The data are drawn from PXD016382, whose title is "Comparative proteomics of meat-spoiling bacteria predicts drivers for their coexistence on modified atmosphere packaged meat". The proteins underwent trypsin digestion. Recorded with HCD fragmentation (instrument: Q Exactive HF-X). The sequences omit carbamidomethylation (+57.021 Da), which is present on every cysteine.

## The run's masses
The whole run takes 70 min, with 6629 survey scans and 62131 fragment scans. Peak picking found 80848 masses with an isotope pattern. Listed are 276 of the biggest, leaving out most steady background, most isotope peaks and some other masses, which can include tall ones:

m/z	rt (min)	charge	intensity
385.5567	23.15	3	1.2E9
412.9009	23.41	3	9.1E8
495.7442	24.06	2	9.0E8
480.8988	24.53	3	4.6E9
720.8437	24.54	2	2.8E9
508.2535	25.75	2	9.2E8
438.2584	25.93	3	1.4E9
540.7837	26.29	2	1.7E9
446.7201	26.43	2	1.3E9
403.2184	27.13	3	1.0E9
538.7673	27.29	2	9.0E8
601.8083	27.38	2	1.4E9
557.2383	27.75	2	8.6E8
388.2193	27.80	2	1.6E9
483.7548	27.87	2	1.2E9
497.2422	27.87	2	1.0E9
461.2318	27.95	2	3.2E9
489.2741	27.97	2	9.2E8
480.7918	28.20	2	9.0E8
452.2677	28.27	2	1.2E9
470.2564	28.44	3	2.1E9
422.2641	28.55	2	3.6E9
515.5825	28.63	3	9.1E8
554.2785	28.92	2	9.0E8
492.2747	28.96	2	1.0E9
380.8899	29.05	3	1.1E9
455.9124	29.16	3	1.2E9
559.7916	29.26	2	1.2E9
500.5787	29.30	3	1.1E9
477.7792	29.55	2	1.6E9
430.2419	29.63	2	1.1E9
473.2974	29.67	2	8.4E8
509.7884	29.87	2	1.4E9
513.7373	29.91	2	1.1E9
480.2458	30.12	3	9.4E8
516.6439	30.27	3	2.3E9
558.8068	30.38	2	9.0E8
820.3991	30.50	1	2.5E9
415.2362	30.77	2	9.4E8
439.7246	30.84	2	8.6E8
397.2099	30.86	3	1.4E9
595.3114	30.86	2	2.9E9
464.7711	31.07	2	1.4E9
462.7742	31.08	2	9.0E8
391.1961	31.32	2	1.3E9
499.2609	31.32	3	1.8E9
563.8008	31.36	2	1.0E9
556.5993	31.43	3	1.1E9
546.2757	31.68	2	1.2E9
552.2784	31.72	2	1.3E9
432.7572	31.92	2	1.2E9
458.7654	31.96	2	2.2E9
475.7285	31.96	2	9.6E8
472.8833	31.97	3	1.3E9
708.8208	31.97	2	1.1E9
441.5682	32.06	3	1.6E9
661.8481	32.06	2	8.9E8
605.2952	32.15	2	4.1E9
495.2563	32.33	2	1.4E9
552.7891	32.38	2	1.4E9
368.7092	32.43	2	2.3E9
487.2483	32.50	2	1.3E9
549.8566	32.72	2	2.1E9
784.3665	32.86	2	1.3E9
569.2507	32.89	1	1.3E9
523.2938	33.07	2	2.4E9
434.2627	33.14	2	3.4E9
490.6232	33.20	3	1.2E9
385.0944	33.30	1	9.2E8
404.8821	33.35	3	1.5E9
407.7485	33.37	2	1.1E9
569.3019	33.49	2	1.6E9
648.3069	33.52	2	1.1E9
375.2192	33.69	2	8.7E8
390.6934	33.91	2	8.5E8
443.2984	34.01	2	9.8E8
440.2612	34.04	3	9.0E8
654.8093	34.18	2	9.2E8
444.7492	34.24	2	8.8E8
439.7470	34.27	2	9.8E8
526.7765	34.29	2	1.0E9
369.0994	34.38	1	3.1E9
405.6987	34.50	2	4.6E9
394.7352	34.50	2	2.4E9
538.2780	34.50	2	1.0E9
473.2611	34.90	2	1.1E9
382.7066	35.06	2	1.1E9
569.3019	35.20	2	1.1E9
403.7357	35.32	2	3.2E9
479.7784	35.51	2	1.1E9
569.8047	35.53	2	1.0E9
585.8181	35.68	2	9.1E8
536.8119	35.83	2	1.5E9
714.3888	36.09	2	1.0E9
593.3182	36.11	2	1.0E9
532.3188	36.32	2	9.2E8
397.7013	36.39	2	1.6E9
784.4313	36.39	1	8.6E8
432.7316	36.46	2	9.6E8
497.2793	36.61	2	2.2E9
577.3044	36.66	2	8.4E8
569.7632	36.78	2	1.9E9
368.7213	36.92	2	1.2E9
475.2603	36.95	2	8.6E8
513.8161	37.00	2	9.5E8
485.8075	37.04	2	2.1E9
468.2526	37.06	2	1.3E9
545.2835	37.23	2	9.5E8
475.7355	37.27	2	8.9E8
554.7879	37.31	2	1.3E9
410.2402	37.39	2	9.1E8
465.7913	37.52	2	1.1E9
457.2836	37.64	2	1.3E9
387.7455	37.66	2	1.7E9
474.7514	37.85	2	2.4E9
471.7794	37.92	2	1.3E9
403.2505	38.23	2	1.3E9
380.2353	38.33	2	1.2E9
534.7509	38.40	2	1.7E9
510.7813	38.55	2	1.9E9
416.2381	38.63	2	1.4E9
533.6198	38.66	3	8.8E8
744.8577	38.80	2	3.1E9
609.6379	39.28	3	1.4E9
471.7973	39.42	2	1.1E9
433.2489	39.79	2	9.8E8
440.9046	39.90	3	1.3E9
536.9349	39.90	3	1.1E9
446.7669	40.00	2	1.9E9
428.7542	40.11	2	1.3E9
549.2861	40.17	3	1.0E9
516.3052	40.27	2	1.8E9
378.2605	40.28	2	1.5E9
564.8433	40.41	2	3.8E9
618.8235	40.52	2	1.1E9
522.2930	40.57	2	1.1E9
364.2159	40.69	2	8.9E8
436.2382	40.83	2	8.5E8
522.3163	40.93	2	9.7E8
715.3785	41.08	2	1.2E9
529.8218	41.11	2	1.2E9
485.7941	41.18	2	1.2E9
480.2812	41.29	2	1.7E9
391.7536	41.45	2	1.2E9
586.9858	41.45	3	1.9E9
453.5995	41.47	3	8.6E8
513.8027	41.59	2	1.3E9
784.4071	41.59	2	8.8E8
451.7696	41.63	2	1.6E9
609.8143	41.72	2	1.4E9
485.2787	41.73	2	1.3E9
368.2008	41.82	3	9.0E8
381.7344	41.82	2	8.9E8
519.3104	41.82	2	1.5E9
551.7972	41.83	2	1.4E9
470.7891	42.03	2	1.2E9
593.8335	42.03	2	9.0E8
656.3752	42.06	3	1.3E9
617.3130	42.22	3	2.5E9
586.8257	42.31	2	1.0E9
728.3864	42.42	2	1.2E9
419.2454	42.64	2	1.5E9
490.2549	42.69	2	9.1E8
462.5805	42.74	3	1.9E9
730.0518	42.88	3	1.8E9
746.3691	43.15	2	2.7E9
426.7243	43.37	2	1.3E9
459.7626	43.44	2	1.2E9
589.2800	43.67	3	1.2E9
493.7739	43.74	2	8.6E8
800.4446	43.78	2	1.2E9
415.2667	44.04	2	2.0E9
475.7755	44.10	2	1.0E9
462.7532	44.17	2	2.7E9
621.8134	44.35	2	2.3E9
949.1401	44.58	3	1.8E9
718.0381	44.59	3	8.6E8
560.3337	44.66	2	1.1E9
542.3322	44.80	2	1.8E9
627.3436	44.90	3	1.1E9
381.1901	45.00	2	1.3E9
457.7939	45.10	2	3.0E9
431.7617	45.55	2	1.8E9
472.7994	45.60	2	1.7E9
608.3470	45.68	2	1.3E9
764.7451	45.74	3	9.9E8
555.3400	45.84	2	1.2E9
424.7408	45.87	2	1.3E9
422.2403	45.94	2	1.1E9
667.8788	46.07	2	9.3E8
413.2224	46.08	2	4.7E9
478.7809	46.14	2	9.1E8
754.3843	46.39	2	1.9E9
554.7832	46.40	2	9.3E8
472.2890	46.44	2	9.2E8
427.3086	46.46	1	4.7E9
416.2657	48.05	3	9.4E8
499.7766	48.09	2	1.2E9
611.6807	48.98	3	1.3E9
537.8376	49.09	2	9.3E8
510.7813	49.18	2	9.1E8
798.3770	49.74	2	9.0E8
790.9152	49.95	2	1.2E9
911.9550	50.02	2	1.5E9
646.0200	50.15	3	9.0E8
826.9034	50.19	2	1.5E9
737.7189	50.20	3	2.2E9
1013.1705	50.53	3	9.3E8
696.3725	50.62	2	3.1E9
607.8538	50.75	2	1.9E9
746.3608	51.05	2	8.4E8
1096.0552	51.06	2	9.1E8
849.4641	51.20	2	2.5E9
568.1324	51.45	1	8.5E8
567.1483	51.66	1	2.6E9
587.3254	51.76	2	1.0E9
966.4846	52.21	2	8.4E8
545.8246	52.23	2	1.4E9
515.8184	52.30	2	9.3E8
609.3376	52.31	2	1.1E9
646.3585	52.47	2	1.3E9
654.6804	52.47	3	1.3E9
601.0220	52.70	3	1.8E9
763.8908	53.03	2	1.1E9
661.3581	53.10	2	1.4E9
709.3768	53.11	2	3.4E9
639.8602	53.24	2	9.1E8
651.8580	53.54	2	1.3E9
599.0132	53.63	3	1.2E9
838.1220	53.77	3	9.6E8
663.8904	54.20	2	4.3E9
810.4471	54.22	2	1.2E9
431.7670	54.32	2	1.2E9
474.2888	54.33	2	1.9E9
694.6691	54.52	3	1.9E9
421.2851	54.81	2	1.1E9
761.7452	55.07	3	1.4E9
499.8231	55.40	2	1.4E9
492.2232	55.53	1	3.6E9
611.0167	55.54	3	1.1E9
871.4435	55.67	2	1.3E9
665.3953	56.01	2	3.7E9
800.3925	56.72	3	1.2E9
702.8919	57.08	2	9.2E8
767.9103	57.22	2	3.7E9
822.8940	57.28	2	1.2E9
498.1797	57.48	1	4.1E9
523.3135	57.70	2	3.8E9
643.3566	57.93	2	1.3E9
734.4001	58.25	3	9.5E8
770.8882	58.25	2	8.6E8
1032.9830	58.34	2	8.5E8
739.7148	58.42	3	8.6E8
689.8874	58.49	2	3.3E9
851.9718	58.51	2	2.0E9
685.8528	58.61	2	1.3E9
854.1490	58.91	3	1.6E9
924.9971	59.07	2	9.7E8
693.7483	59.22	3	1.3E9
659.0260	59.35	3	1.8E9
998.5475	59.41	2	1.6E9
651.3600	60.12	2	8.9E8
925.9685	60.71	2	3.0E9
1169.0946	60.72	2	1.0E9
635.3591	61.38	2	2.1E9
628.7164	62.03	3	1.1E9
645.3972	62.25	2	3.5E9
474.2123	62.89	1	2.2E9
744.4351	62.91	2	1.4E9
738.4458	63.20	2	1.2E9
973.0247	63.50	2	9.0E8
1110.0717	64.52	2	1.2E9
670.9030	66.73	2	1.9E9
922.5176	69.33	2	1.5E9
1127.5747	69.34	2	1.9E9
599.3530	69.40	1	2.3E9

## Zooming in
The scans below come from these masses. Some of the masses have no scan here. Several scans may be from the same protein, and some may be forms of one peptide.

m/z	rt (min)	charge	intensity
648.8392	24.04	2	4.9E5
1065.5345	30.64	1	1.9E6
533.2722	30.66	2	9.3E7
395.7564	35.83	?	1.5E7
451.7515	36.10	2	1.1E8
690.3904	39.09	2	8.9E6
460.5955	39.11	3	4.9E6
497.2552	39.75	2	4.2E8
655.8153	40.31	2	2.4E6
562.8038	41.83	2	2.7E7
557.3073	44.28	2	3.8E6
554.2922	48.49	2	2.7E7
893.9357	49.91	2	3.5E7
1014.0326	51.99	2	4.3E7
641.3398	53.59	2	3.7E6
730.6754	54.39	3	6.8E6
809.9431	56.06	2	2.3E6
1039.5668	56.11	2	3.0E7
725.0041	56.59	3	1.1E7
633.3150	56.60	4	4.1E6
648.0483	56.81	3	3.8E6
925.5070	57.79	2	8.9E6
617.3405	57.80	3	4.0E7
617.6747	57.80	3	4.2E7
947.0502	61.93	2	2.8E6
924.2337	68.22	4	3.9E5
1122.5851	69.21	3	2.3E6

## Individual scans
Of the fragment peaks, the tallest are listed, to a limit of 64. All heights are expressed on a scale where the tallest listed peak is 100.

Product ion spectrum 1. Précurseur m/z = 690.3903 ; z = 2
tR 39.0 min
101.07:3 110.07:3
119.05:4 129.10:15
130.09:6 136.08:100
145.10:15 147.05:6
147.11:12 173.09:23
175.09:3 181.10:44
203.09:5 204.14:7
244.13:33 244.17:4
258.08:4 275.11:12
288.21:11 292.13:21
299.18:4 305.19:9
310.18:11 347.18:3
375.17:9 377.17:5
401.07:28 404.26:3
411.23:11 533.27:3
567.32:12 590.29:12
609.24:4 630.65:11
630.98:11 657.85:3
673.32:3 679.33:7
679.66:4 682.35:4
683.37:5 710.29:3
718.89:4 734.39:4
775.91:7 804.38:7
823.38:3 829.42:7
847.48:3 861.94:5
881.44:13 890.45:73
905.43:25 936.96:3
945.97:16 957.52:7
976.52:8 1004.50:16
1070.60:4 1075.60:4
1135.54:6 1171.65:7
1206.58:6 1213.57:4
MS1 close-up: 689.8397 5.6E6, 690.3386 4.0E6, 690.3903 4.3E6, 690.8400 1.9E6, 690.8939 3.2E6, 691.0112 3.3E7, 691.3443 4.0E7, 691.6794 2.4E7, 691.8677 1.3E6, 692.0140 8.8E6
Likeliest peptide: VRSEYVIEVTGK
Chance of being right: 99%
Source protein: Aspartate--tRNA(Asp/Asn) ligase (aspS, A0AAW9K0X2)
Explained peaks: y1-H2O at 129.10; y1-NH3 at 130.09; imm(Y) at 136.08; y1 at 147.11; y2 at 204.14; y3 at 305.19; y4 at 404.26; b6 at 734.39; b7 at 847.48; b8 at 976.52; b9 at 1075.60
Likely interfering peptide: YQGGDNAGHTIKFDGVTYK (3+, m/z 691.01): b2 at 292.13; y2 at 310.18; y3 at 411.23; y5 at 567.32; y6 at 682.35; y7 at 829.42; y8 at 957.52; y9 at 1070.60; y10 at 1171.65

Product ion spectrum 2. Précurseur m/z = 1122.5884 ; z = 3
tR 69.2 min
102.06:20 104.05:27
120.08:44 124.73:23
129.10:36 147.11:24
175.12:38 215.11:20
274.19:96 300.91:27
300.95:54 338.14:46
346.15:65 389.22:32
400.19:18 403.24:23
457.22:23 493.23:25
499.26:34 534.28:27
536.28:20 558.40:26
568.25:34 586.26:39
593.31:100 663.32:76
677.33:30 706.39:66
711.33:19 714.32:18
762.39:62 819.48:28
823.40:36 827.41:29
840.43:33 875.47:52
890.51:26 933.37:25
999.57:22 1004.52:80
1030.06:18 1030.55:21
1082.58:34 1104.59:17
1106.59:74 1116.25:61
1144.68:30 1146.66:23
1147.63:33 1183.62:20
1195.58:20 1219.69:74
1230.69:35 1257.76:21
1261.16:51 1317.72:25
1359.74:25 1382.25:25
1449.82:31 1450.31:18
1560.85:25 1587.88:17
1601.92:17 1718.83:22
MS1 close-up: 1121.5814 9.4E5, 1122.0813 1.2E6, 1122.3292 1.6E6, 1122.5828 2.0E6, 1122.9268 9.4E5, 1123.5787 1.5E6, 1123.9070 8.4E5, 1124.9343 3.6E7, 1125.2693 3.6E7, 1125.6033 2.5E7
Likeliest peptide: QPEFTQIDIETSFLEAEEIQDLTEGLLKK selected as M+1
Chance of being right: 70%
Lower-ranked matches: Q[+0.9840]PEFTQIDIETSFLEAEEIQDLTEGLLKK, 15%; QPEFTQ[+0.9840]IDIETSFLEAEEIQDLTEGLLKK, 5%
Source protein: Aspartate--tRNA(Asp/Asn) ligase (aspS, A0AAW9K0X2)
Explained peaks (best match): imm(E) at 102.06; imm(F) at 120.08; y1-H2O at 129.10; y1 at 147.11; b3-NH3 at 338.14; y5 at 558.40; b5-NH3 at 586.26; b6-NH3 at 714.32; b7-NH3 at 827.41; y19++ at 1082.58; prec-H2O+++ at 1116.25; y10 at 1144.68; y11 at 1257.76; y22++ at 1261.16; y23++ at 1317.72

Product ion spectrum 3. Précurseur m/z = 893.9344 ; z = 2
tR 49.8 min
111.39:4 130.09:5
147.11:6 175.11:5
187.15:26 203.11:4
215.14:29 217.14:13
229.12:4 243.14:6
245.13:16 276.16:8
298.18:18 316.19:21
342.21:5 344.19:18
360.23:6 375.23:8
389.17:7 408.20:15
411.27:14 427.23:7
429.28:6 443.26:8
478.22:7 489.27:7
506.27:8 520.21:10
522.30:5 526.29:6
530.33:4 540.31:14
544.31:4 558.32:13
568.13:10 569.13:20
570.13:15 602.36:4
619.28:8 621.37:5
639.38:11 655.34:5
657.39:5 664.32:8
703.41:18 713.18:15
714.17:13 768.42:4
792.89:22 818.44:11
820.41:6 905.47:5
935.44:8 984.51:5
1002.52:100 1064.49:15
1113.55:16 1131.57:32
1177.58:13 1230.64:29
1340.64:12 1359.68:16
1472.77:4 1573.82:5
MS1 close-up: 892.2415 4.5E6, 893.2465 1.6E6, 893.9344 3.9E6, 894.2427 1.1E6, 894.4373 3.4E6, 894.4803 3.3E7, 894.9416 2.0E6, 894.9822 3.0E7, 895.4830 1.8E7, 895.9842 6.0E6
Likeliest peptide: TTPFYIEDGVSVSDEK
Chance of being right: 99%
Source protein: Aspartate--tRNA(Asp/Asn) ligase (aspS, A0AAW9K0X2)
Explained peaks: y1-NH3 at 130.09; y1 at 147.11; a2 at 175.11; b2 at 203.11; y2 at 276.16; y4 at 478.22; y6 at 664.32; y14++ at 792.89; y8 at 820.41; y9 at 935.44; y10 at 1064.49; y11 at 1177.58; y12 at 1340.64

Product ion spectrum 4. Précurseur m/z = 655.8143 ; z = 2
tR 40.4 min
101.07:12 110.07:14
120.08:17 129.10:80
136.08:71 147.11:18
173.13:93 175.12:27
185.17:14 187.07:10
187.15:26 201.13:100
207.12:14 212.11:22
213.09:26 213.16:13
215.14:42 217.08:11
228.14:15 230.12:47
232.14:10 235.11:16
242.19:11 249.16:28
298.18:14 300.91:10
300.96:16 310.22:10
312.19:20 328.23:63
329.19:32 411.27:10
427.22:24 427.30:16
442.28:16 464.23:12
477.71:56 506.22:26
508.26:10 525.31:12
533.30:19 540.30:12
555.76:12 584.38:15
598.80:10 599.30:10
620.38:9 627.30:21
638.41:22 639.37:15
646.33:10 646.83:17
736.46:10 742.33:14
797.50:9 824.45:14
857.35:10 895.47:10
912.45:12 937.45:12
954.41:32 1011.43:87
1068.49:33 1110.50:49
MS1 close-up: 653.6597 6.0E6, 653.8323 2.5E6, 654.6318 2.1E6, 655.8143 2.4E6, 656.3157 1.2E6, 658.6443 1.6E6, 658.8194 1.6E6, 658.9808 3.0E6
Likeliest peptide: TVVGPDDYASMR
Chance of being right: 99%
Source protein: UvrABC system protein C (uvrC, A0AAW9JUW2)
Explained peaks: imm(Y) at 136.08; a2 at 173.13; y1 at 175.12; b2 at 201.13; y4 at 464.23; y8++ at 477.71; y9++ at 506.22; y10++ at 555.76; y5 at 627.30; y6 at 742.33; y7 at 857.35; y8 at 954.41; y9 at 1011.43; y10 at 1110.50

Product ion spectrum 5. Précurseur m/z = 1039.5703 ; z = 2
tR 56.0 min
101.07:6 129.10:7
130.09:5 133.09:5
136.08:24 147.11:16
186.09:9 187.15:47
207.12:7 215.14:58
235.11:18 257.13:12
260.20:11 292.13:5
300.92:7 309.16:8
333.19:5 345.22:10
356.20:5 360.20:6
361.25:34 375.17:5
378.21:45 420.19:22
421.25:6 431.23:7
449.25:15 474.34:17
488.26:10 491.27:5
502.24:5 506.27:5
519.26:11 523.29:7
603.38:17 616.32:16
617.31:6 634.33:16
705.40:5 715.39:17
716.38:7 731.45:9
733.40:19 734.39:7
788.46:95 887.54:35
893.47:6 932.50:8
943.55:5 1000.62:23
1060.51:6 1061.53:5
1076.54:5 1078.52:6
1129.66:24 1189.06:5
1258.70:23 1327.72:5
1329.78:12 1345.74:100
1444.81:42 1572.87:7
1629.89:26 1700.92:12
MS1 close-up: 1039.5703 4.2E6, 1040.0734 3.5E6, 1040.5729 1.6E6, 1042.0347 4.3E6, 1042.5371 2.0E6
Likeliest peptide: TIYAGQVSEELVGQEITLK
Chance of being right: 99%
Source protein: Aspartate--tRNA(Asp/Asn) ligase (aspS, A0AAW9K0X2)
Explained peaks: imm(Q) at 101.07; y1-H2O at 129.10; y1-NH3 at 130.09; imm(Y) at 136.08; y1 at 147.11; int GQ at 186.09; a2 at 187.15; int YA-CO at 207.12; b2 at 215.14; int YA at 235.11; int AGQ at 257.13; y2 at 260.20; int YAG at 292.13; int AGQV at 356.20; b3-H2O at 360.20; y3 at 361.25; b3 at 378.21; int YAGQ at 420.19; a4 at 421.25; b4-H2O at 431.23; b4 at 449.25; y4 at 474.34; b5-H2O at 488.26; b5 at 506.27; y5 at 603.38; b6-H2O at 616.32; b6-NH3 at 617.31; b6 at 634.33; a7 at 705.40; b7-H2O at 715.39; b7 at 733.40; y7 at 788.46; y8 at 887.54; y17++ at 932.50; y9 at 1000.62; b10-H2O at 1060.51; b10 at 1078.52; y10 at 1129.66; y11 at 1258.70; y12-H2O at 1327.72; y12 at 1345.74; y13 at 1444.81; y14 at 1572.87; y15 at 1629.89; y16 at 1700.92

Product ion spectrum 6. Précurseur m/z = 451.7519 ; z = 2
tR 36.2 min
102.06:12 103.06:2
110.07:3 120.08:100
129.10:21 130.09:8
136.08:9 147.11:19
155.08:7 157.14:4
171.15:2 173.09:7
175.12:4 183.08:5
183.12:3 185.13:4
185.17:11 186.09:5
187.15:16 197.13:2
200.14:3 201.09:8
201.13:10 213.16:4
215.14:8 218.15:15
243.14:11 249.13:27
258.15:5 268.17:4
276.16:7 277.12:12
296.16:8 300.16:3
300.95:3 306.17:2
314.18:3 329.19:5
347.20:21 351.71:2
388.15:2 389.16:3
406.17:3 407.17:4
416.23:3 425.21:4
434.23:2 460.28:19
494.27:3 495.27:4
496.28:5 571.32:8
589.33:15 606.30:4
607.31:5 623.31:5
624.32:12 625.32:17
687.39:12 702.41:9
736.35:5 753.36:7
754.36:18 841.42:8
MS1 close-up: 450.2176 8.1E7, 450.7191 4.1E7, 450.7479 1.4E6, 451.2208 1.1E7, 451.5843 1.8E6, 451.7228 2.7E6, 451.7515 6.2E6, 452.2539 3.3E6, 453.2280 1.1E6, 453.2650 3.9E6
Likeliest peptide: EALEIAEK
Chance of being right: 99%
Source protein: Aspartate--tRNA(Asp/Asn) ligase (aspS, A0AAW9K0X2)
Explained peaks: a1 at 102.06; y1-H2O at 129.10; y1-NH3 at 130.09; y1 at 147.11; a2 at 173.09; b2-H2O at 183.08; b2 at 201.09; y2-H2O at 258.15; y2 at 276.16; b3-H2O at 296.16; b3 at 314.18; y3-H2O at 329.19; y3 at 347.20; y6++ at 351.71; b4-H2O at 425.21; y4 at 460.28; y5-H2O at 571.32; y5 at 589.33; y6 at 702.41

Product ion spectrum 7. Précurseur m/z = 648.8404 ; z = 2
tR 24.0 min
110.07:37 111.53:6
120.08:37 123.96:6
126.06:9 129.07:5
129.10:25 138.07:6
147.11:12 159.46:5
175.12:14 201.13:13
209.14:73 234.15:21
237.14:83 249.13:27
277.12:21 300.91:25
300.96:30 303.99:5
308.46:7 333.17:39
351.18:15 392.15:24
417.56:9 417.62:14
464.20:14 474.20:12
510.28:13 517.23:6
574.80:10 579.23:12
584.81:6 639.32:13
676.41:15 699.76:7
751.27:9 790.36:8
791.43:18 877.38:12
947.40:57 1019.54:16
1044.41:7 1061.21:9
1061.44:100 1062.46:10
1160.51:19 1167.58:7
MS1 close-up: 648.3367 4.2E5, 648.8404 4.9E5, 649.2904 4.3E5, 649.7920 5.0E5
Likeliest peptide: unassigned

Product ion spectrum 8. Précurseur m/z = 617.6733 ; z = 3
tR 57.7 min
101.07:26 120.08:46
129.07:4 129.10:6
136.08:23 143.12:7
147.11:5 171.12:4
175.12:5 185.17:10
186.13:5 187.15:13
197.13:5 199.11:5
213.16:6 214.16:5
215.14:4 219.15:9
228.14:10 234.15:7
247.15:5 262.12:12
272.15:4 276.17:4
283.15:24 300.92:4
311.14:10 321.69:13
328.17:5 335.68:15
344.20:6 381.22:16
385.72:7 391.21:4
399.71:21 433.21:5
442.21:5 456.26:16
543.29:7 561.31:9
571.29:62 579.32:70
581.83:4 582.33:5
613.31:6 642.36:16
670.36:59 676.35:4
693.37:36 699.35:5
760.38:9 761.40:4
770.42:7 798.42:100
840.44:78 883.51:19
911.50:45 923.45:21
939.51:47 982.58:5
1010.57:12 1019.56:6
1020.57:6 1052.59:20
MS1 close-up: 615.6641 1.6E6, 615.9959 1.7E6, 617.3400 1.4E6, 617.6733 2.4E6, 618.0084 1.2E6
Likeliest peptide: DREGLVQIVFNPTFSK selected as M+1
Chance of being right: 99%
Source protein: Aspartate--tRNA(Asp/Asn) ligase (aspS, A0AAW9K0X2)
Explained peaks: imm(Q) at 101.07; imm(F) at 120.08; y1-H2O at 129.10; int GL-CO at 143.12; y1 at 147.11; int GL at 171.12; int LV-CO at 185.17; int PT at 199.11; int LV at 213.16; int VF-CO at 219.15; int VQ at 228.14; y2 at 234.15; int VF at 247.15; int FN at 262.12; b6++ at 335.68; y3 at 381.22; b7++ at 399.71; int PTFS at 433.21; b8++ at 456.26; a5 at 543.29; y5-H2O at 561.31; b5 at 571.29; y5 at 579.32; y10-H2O++ at 581.83; y10-H2O++ 13C at 582.33; a6 at 642.36; b6 at 670.36; y6 at 693.37; a7 at 770.42; b7 at 798.42; y7 at 840.44; a8 at 883.51; b8 at 911.50; y8 at 939.51; a9 at 982.58; b9 at 1010.57; y9 at 1052.59

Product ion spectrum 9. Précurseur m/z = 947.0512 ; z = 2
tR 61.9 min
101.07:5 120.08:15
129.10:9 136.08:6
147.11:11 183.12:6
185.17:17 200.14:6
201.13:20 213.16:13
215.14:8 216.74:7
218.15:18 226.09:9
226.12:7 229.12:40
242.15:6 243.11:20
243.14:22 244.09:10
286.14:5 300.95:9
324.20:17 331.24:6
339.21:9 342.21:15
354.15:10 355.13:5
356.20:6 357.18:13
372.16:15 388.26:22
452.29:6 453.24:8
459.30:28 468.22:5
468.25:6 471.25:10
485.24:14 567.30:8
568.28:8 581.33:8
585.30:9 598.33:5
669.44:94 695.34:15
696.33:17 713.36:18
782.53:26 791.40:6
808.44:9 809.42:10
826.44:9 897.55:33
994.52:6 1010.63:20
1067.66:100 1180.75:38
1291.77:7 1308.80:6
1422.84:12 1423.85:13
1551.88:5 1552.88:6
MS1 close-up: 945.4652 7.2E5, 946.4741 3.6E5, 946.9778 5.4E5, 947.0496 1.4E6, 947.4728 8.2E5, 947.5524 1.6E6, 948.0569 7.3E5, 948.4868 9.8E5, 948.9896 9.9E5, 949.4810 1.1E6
Likeliest peptide: EVLENQLGLDIPIAGLAK
Chance of being right: 99%
Source protein: UvrABC system protein C (uvrC, A0AAW9JUW2)
Explained peaks: imm(Q) at 101.07; y1-H2O at 129.10; y1 at 147.11; int VL-CO at 185.17; y2-H2O at 200.14; a2 at 201.13; int VL at 213.16; int LE-CO at 215.14; y2 at 218.15; int EN-H2O at 226.09; b2 at 229.12; int QL at 242.15; int NQ at 243.11; int LE at 243.14; int EN at 244.09; int GLD at 286.14; b3-H2O at 324.20; y3 at 331.24; int PIAG at 339.21; b3 at 342.21; int ENQ-H2O at 354.15; int NQL at 356.20; int LEN at 357.18; int ENQ at 372.16; y4 at 388.26; int PIAGL at 452.29; b4-H2O at 453.24; y5 at 459.30; b4 at 471.25; int LENQ at 485.24; b5 at 585.30; y7 at 669.44; b6-NH3 at 696.33; b6 at 713.36; y8 at 782.53; b7-H2O at 808.44; b7-NH3 at 809.42; b7 at 826.44; y9 at 897.55; y10 at 1010.63; y11 at 1067.66; y12 at 1180.75; y13-NH3 at 1291.77; y13 at 1308.80; y14 at 1422.84; y14 13C at 1423.85; y15 at 1551.88; y15 13C at 1552.88

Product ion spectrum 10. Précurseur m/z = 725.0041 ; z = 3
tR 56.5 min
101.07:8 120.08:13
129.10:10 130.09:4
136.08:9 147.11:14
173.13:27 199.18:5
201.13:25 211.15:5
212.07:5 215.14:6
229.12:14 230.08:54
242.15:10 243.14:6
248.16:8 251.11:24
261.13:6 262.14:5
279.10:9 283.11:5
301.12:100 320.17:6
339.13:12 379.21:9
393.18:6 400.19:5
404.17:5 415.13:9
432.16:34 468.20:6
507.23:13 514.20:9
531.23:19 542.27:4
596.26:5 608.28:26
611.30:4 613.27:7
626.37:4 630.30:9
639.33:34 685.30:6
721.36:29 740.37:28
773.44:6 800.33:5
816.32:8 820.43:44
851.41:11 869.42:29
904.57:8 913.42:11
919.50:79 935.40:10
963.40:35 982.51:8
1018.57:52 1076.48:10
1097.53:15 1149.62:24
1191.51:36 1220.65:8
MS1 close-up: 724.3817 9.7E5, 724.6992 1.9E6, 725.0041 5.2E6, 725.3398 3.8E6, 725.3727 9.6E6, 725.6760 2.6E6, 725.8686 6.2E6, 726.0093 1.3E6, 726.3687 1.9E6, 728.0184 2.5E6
Likeliest peptide: DYLDHDGFIDIETPYMTK
Chance of being right: 90%
Source protein: Aspartate--tRNA(Asp/Asn) ligase (aspS, A0AAW9K0X2)
Explained peaks: imm(F) at 120.08; y1-H2O at 129.10; y1-NH3 at 130.09; imm(Y) at 136.08; y1 at 147.11; y2 at 248.16; a2 at 251.11; b2 at 279.10; y5++ at 320.17; y3 at 379.21; y4 at 542.27; b10++ at 596.26; y5 at 639.33; y6 at 740.37; b7 at 816.32; y7-H2O at 851.41; y7 at 869.42; a8 at 935.40; b8 at 963.40; y8 at 982.51; b9 at 1076.48; y9 at 1097.53; b10 at 1191.51
Likely interfering peptide: DNAMVVVITNMDK (2+, m/z 725.37): b2 at 230.08; y2 at 262.14; b3 at 301.12; y3 at 393.18; b4 at 432.16; y4 at 507.23; b5 at 531.23; y5 at 608.28; b6 at 630.30; y6 at 721.36; y7 at 820.43; y8 at 919.50; y9 at 1018.57; y10 at 1149.62; y11 at 1220.65

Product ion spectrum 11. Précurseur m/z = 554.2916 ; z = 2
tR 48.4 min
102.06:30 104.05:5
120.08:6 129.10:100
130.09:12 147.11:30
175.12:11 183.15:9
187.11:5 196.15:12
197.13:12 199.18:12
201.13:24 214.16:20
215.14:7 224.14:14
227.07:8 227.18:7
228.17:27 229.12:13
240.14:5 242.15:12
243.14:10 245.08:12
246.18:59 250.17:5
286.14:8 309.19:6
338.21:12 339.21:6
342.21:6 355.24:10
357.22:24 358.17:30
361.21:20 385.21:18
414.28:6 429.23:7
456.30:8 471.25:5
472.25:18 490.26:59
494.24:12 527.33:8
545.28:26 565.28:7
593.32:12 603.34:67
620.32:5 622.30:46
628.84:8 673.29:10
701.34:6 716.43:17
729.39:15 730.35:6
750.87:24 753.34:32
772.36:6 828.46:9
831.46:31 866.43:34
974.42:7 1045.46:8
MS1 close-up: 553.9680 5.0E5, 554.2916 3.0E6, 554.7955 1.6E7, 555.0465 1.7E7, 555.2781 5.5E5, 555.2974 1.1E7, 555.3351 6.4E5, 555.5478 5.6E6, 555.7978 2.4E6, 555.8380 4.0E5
Likeliest peptide: QLLMGAGFDR
Chance of being right: 99%
Source protein: Aspartate--tRNA(Asp/Asn) ligase (aspS, A0AAW9K0X2)
Explained peaks: imm(M) at 104.05; imm(F) at 120.08; y1 at 175.12; a2 at 214.16; b2-H2O at 224.14; b2 at 242.15; b3-NH3 at 338.21; b3 at 355.24; y9++ at 490.26; y4 at 494.24; prec-H2O++ at 545.28; y5 at 565.28; y6 at 622.30; y7 at 753.34; y8 at 866.43

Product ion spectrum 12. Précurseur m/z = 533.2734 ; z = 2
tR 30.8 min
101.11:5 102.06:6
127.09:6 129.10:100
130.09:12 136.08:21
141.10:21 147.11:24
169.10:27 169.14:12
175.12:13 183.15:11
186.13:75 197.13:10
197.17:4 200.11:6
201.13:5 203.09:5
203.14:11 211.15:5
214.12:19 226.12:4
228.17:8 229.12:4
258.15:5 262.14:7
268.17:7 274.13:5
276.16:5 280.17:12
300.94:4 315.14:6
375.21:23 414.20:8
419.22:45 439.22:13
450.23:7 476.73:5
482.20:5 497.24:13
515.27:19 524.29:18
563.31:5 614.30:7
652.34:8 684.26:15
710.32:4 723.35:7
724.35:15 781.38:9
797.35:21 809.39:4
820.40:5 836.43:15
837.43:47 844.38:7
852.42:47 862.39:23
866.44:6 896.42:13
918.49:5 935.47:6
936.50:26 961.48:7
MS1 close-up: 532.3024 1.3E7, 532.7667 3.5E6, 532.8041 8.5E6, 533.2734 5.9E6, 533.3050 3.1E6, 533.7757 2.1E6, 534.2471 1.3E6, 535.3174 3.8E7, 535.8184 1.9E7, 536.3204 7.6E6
Likeliest peptide: NVAENVYEK
Chance of being right: 99%
Source protein: UvrABC system protein C (uvrC, A0AAW9JUW2)
Explained peaks: imm(K) at 101.11; imm(E) at 102.06; y1-H2O at 129.10; y1-NH3 at 130.09; imm(Y) at 136.08; y1 at 147.11; a2 at 186.13; b2 at 214.12; y2-H2O at 258.15; y2 at 276.16; int AEN at 315.14; b4 at 414.20; y3 at 439.22; y5 at 652.34; y6 at 781.38; y7 at 852.42

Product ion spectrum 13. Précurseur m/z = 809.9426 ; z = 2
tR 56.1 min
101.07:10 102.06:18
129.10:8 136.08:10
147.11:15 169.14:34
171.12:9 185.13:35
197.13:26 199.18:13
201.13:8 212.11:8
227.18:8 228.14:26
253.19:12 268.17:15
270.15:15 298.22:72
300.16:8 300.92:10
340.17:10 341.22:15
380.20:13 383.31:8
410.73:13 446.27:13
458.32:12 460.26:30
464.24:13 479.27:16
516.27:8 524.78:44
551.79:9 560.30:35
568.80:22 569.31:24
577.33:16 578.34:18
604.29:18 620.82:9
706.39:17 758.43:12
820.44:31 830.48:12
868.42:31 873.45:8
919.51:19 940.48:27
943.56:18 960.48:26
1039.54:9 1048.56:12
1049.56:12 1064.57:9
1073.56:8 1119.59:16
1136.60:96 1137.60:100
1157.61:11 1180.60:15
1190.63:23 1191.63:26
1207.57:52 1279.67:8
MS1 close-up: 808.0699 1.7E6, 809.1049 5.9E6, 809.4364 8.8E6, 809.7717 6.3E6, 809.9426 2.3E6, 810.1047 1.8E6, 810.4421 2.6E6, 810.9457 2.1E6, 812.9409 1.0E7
Likeliest peptide: LALLPNQPGCYLMK selected as M+1
Chance of being right: 80%
Source protein: UvrABC system protein C (uvrC, A0AAW9JUW2), if the peptide is right
Explained peaks: imm(Q) at 101.07; y1-H2O at 129.10; imm(Y) at 136.08; y1 at 147.11; b2 at 185.13; b3 at 298.22; y10++ at 604.29; y7 at 868.42; b10 at 1064.57; y10 at 1207.57

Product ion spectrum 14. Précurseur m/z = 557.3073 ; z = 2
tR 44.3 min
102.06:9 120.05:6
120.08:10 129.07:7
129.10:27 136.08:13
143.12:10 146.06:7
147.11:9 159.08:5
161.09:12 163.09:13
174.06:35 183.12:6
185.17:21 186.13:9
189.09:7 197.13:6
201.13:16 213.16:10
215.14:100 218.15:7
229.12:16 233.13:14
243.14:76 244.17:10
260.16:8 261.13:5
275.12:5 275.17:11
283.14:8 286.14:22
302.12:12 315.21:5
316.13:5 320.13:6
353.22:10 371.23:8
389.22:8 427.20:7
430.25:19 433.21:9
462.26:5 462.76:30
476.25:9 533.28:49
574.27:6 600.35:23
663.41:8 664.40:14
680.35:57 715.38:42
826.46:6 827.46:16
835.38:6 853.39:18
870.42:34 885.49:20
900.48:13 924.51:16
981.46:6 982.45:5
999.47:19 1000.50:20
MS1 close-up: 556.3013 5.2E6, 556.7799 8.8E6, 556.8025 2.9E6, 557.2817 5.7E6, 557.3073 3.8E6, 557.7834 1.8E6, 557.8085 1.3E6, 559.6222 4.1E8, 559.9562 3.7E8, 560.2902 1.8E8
Likeliest peptide: LDGIDGLGPTR
Chance of being right: 99%
Source protein: UvrABC system protein C (uvrC, A0AAW9JUW2)
Explained peaks: a2 at 201.13; b2 at 229.12; b3 at 286.14; y4 at 430.25; y6 at 600.35; y7 at 715.38; y9 at 885.49

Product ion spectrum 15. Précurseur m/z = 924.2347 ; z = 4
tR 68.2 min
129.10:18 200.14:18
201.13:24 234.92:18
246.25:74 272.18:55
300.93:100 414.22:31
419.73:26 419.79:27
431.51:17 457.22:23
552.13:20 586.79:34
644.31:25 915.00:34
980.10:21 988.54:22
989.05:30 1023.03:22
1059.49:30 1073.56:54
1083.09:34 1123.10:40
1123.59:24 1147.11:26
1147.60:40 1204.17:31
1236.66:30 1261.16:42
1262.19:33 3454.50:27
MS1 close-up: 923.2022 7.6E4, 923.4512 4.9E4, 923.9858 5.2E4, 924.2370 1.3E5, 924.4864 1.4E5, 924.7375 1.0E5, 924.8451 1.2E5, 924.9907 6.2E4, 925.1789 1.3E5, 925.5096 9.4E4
Likeliest peptide: GDRQPEFTQIDIETSFLEAEEIQDLTEGLLKK selected as M+1
Chance of being right: 60%
Source protein: Aspartate--tRNA(Asp/Asn) ligase (aspS, A0AAW9K0X2), if the peptide is right
Explained peaks: y1-H2O at 129.10; b4 at 457.22; b10++ at 586.79; b11++ at 644.31; y16++ at 915.00; y17++ at 988.54; y17++ 13C at 989.05; b9 at 1059.49; y19-H2O++ at 1073.56; y20++ at 1147.11; y22++ at 1261.16

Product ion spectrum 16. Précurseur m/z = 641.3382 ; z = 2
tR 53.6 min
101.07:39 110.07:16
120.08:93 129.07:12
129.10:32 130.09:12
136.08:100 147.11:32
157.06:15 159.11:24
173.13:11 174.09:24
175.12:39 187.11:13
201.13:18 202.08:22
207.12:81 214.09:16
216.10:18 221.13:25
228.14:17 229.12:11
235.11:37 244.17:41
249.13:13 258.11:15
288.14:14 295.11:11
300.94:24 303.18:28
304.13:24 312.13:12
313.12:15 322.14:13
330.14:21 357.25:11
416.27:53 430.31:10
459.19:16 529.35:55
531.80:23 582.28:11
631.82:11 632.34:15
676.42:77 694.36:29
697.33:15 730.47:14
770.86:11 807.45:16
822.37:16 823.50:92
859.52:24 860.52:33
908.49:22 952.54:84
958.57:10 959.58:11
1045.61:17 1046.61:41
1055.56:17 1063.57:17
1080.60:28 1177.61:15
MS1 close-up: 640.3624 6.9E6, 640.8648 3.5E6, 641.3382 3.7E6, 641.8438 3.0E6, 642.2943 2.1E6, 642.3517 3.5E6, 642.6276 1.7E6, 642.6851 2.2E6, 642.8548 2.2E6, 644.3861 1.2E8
Likeliest peptide: NSQEFFLLQR
Chance of being right: 90%
Source protein: UvrABC system protein C (uvrC, A0AAW9JUW2)
Explained peaks: imm(Q) at 101.07; imm(F) at 120.08; a2 at 174.09; y1 at 175.12; b2 at 202.08; int SQ at 216.10; int QE at 258.11; y2 at 303.18; b3-NH3 at 313.12; b3 at 330.14; y3 at 416.27; b4 at 459.19; y4 at 529.35; y8-H2O++ at 531.80; prec-H2O++ at 632.34; y5 at 676.42; y6 at 823.50; y7 at 952.54; y8-NH3 at 1063.57; y8 at 1080.60

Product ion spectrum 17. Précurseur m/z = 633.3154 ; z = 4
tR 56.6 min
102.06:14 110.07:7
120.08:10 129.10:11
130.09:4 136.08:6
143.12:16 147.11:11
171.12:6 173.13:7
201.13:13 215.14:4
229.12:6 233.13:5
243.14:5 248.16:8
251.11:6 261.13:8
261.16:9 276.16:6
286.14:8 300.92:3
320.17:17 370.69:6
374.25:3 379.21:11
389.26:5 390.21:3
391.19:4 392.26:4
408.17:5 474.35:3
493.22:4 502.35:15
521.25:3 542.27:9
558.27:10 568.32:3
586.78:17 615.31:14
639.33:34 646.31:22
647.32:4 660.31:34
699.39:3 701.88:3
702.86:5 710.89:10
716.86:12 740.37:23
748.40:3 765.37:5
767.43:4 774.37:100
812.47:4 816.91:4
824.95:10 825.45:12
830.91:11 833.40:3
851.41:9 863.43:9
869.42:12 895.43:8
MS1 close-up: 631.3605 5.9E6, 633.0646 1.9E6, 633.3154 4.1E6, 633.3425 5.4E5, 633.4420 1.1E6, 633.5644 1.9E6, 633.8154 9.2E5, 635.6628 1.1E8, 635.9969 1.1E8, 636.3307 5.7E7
Likeliest peptide: SIRDYLDHDGFIDIETPYMTK selected as M+1
Chance of being right: 99%
Source protein: Aspartate--tRNA(Asp/Asn) ligase (aspS, A0AAW9K0X2)
Explained peaks: imm(E) at 102.06; imm(H) at 110.07; imm(F) at 120.08; y1-H2O at 129.10; y1-NH3 at 130.09; imm(Y) at 136.08; y1 at 147.11; a2 at 173.13; b2 at 201.13; int IE-CO at 215.14; int LD at 229.12; int PY-CO at 233.13; int IE at 243.14; y2 at 248.16; int PY at 261.13; int FI at 261.16; y5++ at 320.17; y6++ at 370.69; y3 at 379.21; int TPYM at 493.22; y4 at 542.27; b9++ at 558.27; b10++ at 586.78; y5 at 639.33; b11++ at 660.31; b12++ at 716.86; y6 at 740.37; b6 at 748.40; y13++ at 765.37; b13++ at 774.37; b14++ at 830.91; y7-H2O at 851.41; b7 at 863.43; y7 at 869.42; b15++ at 895.43

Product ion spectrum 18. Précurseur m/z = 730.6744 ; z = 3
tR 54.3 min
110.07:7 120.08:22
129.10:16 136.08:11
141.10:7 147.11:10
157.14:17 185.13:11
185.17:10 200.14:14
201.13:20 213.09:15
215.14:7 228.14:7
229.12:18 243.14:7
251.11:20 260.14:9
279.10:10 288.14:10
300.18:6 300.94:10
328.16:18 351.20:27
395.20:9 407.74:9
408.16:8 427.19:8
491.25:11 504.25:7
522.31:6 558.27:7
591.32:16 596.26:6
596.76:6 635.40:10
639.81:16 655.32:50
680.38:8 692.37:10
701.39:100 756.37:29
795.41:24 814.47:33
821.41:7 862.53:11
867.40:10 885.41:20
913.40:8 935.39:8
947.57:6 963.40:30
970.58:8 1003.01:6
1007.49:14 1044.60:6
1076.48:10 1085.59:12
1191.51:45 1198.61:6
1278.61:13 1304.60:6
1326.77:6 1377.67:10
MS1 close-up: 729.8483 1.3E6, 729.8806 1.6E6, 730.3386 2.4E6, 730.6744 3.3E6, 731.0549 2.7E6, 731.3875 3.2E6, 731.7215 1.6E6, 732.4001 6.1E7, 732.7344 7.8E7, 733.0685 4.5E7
Likeliest peptide: DYLDHDGFIDIETPYM[+15.9949]TK selected as M+1
Chance of being right: 99%
Source protein: Aspartate--tRNA(Asp/Asn) ligase (aspS, A0AAW9K0X2)
Explained peaks: imm(H) at 110.07; imm(F) at 120.08; y1-H2O at 129.10; imm(Y) at 136.08; y1 at 147.11; a2 at 251.11; b2 at 279.10; y5++ at 328.16; y3 at 395.20; int PYM[+15.9949] at 408.16; y4 at 558.27; y5-CH4SO at 591.32; b10++ at 596.26; b10++ 13C at 596.76; y5 at 655.32; y6-CH4SO at 692.37; y6 at 756.37; y7-CH4SO at 821.41; y7-H2O at 867.40; y7 at 885.41; b8 at 963.40; b9 at 1076.48; b10 at 1191.51; b11 at 1304.60

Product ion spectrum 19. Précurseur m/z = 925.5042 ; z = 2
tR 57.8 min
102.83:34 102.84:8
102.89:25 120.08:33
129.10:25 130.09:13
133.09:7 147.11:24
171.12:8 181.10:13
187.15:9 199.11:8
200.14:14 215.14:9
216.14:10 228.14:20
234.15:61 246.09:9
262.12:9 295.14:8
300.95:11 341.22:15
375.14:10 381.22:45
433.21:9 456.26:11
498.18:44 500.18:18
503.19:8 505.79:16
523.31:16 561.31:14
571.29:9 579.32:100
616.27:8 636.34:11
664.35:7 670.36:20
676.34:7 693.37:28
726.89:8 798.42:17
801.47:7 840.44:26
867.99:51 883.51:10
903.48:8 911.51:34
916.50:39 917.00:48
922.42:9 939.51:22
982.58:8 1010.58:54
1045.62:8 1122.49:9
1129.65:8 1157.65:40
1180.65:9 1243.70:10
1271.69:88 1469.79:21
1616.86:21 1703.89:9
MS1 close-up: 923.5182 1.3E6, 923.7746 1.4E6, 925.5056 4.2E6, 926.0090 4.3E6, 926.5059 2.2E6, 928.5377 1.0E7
Likeliest peptide: DREGLVQIVFNPTFSK
Chance of being right: 99%
Source protein: Aspartate--tRNA(Asp/Asn) ligase (aspS, A0AAW9K0X2)
Explained peaks: imm(F) at 120.08; y1-H2O at 129.10; y1-NH3 at 130.09; y1 at 147.11; int GL at 171.12; int PT-H2O at 181.10; int PT at 199.11; int VQ-CO at 200.14; y2-H2O at 216.14; int VQ at 228.14; y2 at 234.15; int FN at 262.12; int LVQ at 341.22; y3 at 381.22; int PTFS at 433.21; b8++ at 456.26; b9++ at 505.79; y5-H2O at 561.31; b5 at 571.29; y5 at 579.32; b11++ at 636.34; b6 at 670.36; y6-NH3 at 676.34; y6 at 693.37; b13-NH3++ at 726.89; b7 at 798.42; y7 at 840.44; y15++ at 867.99; a8 at 883.51; b8 at 911.51; prec-H2O++ at 916.50; prec-NH3++ at 917.00; y8 at 939.51; a9 at 982.58; b9 at 1010.58; a10 at 1129.65; b10 at 1157.65; y10 at 1180.65; a11 at 1243.70; b11 at 1271.69; b13 at 1469.79; b14 at 1616.86; b15 at 1703.89

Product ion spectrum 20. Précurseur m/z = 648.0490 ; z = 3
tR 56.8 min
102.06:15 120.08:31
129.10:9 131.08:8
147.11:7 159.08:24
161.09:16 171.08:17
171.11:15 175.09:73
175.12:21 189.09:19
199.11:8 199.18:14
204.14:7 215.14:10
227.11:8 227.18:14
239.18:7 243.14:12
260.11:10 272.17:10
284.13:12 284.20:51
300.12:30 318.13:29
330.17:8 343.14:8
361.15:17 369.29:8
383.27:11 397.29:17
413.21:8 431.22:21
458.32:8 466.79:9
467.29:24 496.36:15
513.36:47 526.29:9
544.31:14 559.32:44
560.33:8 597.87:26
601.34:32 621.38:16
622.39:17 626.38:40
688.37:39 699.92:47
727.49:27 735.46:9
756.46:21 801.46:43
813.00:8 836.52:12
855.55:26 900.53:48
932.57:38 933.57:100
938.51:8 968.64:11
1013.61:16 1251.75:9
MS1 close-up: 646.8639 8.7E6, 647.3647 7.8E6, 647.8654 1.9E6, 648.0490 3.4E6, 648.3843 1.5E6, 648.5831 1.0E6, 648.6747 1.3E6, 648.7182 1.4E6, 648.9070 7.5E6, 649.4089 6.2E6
Likeliest peptide: TSELLFGPELQTIPLKR
Chance of being right: 99%
Source protein: UvrABC system protein C (uvrC, A0AAW9JUW2)
Explained peaks: imm(E) at 102.06; imm(F) at 120.08; a2 at 161.09; b2-H2O at 171.08; y1 at 175.12; b2 at 189.09; int GPE at 284.13; b3-H2O at 300.12; b3 at 318.13; int SEL at 330.17; b4-H2O at 413.21; b4 at 431.22; y4 at 513.36; b5-H2O at 526.29; b5 at 544.31; y10++ at 597.87; y11++ at 626.38; y12++ at 699.92; y6 at 727.49; y13++ at 756.46; y14++ at 813.00; y7 at 855.55; y8 at 968.64; y11 at 1251.75
Likely interfering peptide: GLLIVLSGPSGVGK (2+, m/z 648.91): y1 at 147.11; b2 at 171.11; y2 at 204.14; b3 at 284.20; b4 at 397.29; b5 at 496.36; y7 at 601.34; y8 at 688.37; y9 at 801.46; y10 at 900.53; y11 at 1013.61

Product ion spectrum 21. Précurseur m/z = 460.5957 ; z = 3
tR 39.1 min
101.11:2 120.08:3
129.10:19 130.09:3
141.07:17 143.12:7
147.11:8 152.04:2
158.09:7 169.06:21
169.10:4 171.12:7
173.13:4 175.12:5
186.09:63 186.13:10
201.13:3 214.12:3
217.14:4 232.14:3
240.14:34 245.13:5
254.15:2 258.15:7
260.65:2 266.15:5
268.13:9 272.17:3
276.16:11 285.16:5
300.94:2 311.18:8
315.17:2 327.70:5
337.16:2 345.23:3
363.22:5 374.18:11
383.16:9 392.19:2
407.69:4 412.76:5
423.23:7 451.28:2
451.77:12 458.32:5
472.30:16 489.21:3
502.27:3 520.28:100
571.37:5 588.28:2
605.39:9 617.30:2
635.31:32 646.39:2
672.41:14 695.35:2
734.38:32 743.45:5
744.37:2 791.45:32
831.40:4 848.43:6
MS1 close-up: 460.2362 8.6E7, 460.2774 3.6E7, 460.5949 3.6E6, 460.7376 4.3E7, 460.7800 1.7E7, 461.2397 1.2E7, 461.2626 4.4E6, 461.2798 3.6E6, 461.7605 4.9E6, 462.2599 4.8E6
Likeliest peptide: VRSEYVIEVTGK
Chance of being right: 90%
Source protein: Aspartate--tRNA(Asp/Asn) ligase (aspS, A0AAW9K0X2)
Explained peaks: y1-NH3 at 130.09; y1 at 147.11; y5-H2O++ at 258.15; b5-H2O at 617.30; b5 at 635.31; y6 at 646.39; b6 at 734.38

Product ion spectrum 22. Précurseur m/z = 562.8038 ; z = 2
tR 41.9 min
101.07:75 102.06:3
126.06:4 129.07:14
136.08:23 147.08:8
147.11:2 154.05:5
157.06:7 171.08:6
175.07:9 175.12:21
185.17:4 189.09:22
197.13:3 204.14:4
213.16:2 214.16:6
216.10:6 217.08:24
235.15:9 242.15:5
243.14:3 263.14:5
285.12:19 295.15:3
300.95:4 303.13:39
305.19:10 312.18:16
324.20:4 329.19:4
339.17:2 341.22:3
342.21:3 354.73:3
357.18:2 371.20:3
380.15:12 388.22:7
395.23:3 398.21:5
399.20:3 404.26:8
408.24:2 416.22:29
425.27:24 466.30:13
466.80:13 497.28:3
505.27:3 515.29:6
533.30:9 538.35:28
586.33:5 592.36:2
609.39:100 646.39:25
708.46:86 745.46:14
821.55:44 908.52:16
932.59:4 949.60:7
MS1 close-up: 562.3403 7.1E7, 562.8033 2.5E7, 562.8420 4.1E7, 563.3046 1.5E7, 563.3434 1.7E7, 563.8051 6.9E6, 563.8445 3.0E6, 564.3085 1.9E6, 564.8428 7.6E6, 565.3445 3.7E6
Against scan 21, this peptide measures about 255.17 Da lighter. The peaks in common include that scan's y1 and y6. Shifted by that mass: that scan's b5 to 380.15 (b3 here).
Likeliest peptide: SEYVIEVTGK
Chance of being right: 99%
Source protein: Aspartate--tRNA(Asp/Asn) ligase (aspS, A0AAW9K0X2)
Explained peaks: imm(E) at 102.06; imm(Y) at 136.08; y1 at 147.11; a2 at 189.09; y2 at 204.14; b2 at 217.08; y3 at 305.19; int VIE-H2O at 324.20; int VIE at 342.21; b3 at 380.15; y4 at 404.26; int EYVI at 505.27; y5-H2O at 515.29; y5 at 533.30; y6 at 646.39; y7 at 745.46; y8 at 908.52
Likely interfering peptide: SSQLVAIIHR (2+, m/z 562.34): b2 at 175.07; y1 at 175.12; b3 at 303.13; y2 at 312.18; b4 at 416.22; y3 at 425.27; y4 at 538.35; b6 at 586.33; y5 at 609.39; y6 at 708.46; y7 at 821.55

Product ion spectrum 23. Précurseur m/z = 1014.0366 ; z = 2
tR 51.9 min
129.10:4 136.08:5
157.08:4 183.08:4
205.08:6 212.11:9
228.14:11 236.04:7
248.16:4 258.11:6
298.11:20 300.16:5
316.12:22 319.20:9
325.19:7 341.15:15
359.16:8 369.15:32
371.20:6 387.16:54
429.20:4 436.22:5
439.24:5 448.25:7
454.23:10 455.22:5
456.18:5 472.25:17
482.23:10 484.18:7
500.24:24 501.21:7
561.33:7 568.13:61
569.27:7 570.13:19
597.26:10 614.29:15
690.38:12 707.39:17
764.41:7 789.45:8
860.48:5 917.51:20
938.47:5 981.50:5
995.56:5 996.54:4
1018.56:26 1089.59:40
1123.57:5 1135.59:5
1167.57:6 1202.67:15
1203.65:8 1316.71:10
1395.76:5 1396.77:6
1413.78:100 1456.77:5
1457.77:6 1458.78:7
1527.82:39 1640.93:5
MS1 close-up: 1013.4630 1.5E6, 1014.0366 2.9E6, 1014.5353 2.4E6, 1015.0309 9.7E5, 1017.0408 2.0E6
Likeliest peptide: EADAINPNLATGAVELEATK
Chance of being right: 99%
Source protein: Aspartate--tRNA(Asp/Asn) ligase (aspS, A0AAW9K0X2)
Explained peaks: y1-H2O at 129.10; b2-H2O at 183.08; int NP at 212.11; int IN at 228.14; y2 at 248.16; int ADA at 258.11; b3-H2O at 298.11; int DAI at 300.16; b3 at 316.12; y3 at 319.20; int INP at 325.19; a4 at 359.16; b4-H2O at 369.15; int ADAI at 371.20; b4 at 387.16; int INPN at 439.24; y4 at 448.25; a5 at 472.25; b5-H2O at 482.23; b5 at 500.24; y5 at 561.33; b6-NH3 at 597.26; b6 at 614.29; y6 at 690.38; y14++ at 707.39; y15++ at 764.41; y7 at 789.45; y8 at 860.48; y9 at 917.51; b9 at 938.47; y10 at 1018.56; y11 at 1089.59; b12 at 1167.57; y12 at 1202.67; y14-H2O at 1395.76; y14-H2O 13C at 1396.77; y14 at 1413.78; y15 at 1527.82

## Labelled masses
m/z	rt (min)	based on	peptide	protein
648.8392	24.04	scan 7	unassigned	-
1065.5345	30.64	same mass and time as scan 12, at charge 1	NVAENVYEK	uvrC
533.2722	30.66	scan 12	NVAENVYEK	uvrC
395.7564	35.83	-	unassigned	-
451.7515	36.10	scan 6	EALEIAEK	aspS
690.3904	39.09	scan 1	VRSEYVIEVTGK	aspS
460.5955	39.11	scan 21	VRSEYVIEVTGK	aspS
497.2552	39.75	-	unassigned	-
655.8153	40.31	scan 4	TVVGPDDYASMR	uvrC
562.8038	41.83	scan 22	SEYVIEVTGK	aspS
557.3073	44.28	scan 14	LDGIDGLGPTR	uvrC
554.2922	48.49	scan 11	QLLMGAGFDR	aspS
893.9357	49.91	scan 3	TTPFYIEDGVSVSDEK	aspS
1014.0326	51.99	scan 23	EADAINPNLATGAVELEATK	aspS
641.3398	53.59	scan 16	NSQEFFLLQR	uvrC
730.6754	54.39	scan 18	DYLDHDGFIDIETPYM[+15.9949]TK selected as M+1	aspS
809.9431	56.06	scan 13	LALLPNQPGCYLMK selected as M+1 (uncertain)	uvrC, if the peptide is right
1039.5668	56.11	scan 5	TIYAGQVSEELVGQEITLK	aspS
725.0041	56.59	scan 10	DYLDHDGFIDIETPYMTK	aspS
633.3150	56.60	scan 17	SIRDYLDHDGFIDIETPYMTK selected as M+1	aspS
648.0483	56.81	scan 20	TSELLFGPELQTIPLKR	uvrC
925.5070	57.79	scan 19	DREGLVQIVFNPTFSK	aspS
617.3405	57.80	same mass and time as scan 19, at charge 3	DREGLVQIVFNPTFSK	aspS
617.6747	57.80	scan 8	DREGLVQIVFNPTFSK selected as M+1	aspS
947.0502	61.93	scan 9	EVLENQLGLDIPIAGLAK	uvrC
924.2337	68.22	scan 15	GDRQPEFTQIDIETSFLEAEEIQDLTEGLLKK selected as M+1 (uncertain)	aspS, if the peptide is right
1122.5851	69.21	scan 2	QPEFTQIDIETSFLEAEEIQDLTEGLLKK selected as M+1 (uncertain)	aspS

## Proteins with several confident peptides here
- Scans 1, 2, 3, 5, 6, 8, 10, 11, 17, 18, 19, 21, 22 and 23: 11 peptides of Aspartate--tRNA(Asp/Asn) ligase (aspS, A0AAW9K0X2). These scans cover residues 5-23, 42-77, 82-101, 110-125, 152-172, 204-213 and 231-259 of its 594 residues. Scan 15 may belong here too.
- Scans 4, 9, 12, 14, 16 and 20: 6 peptides of UvrABC system protein C (uvrC, A0AAW9JUW2). These scans cover residues 419-430, 465-482, 488-514, 540-550 and 580-588 of its 602 residues. Scan 13 may belong here too.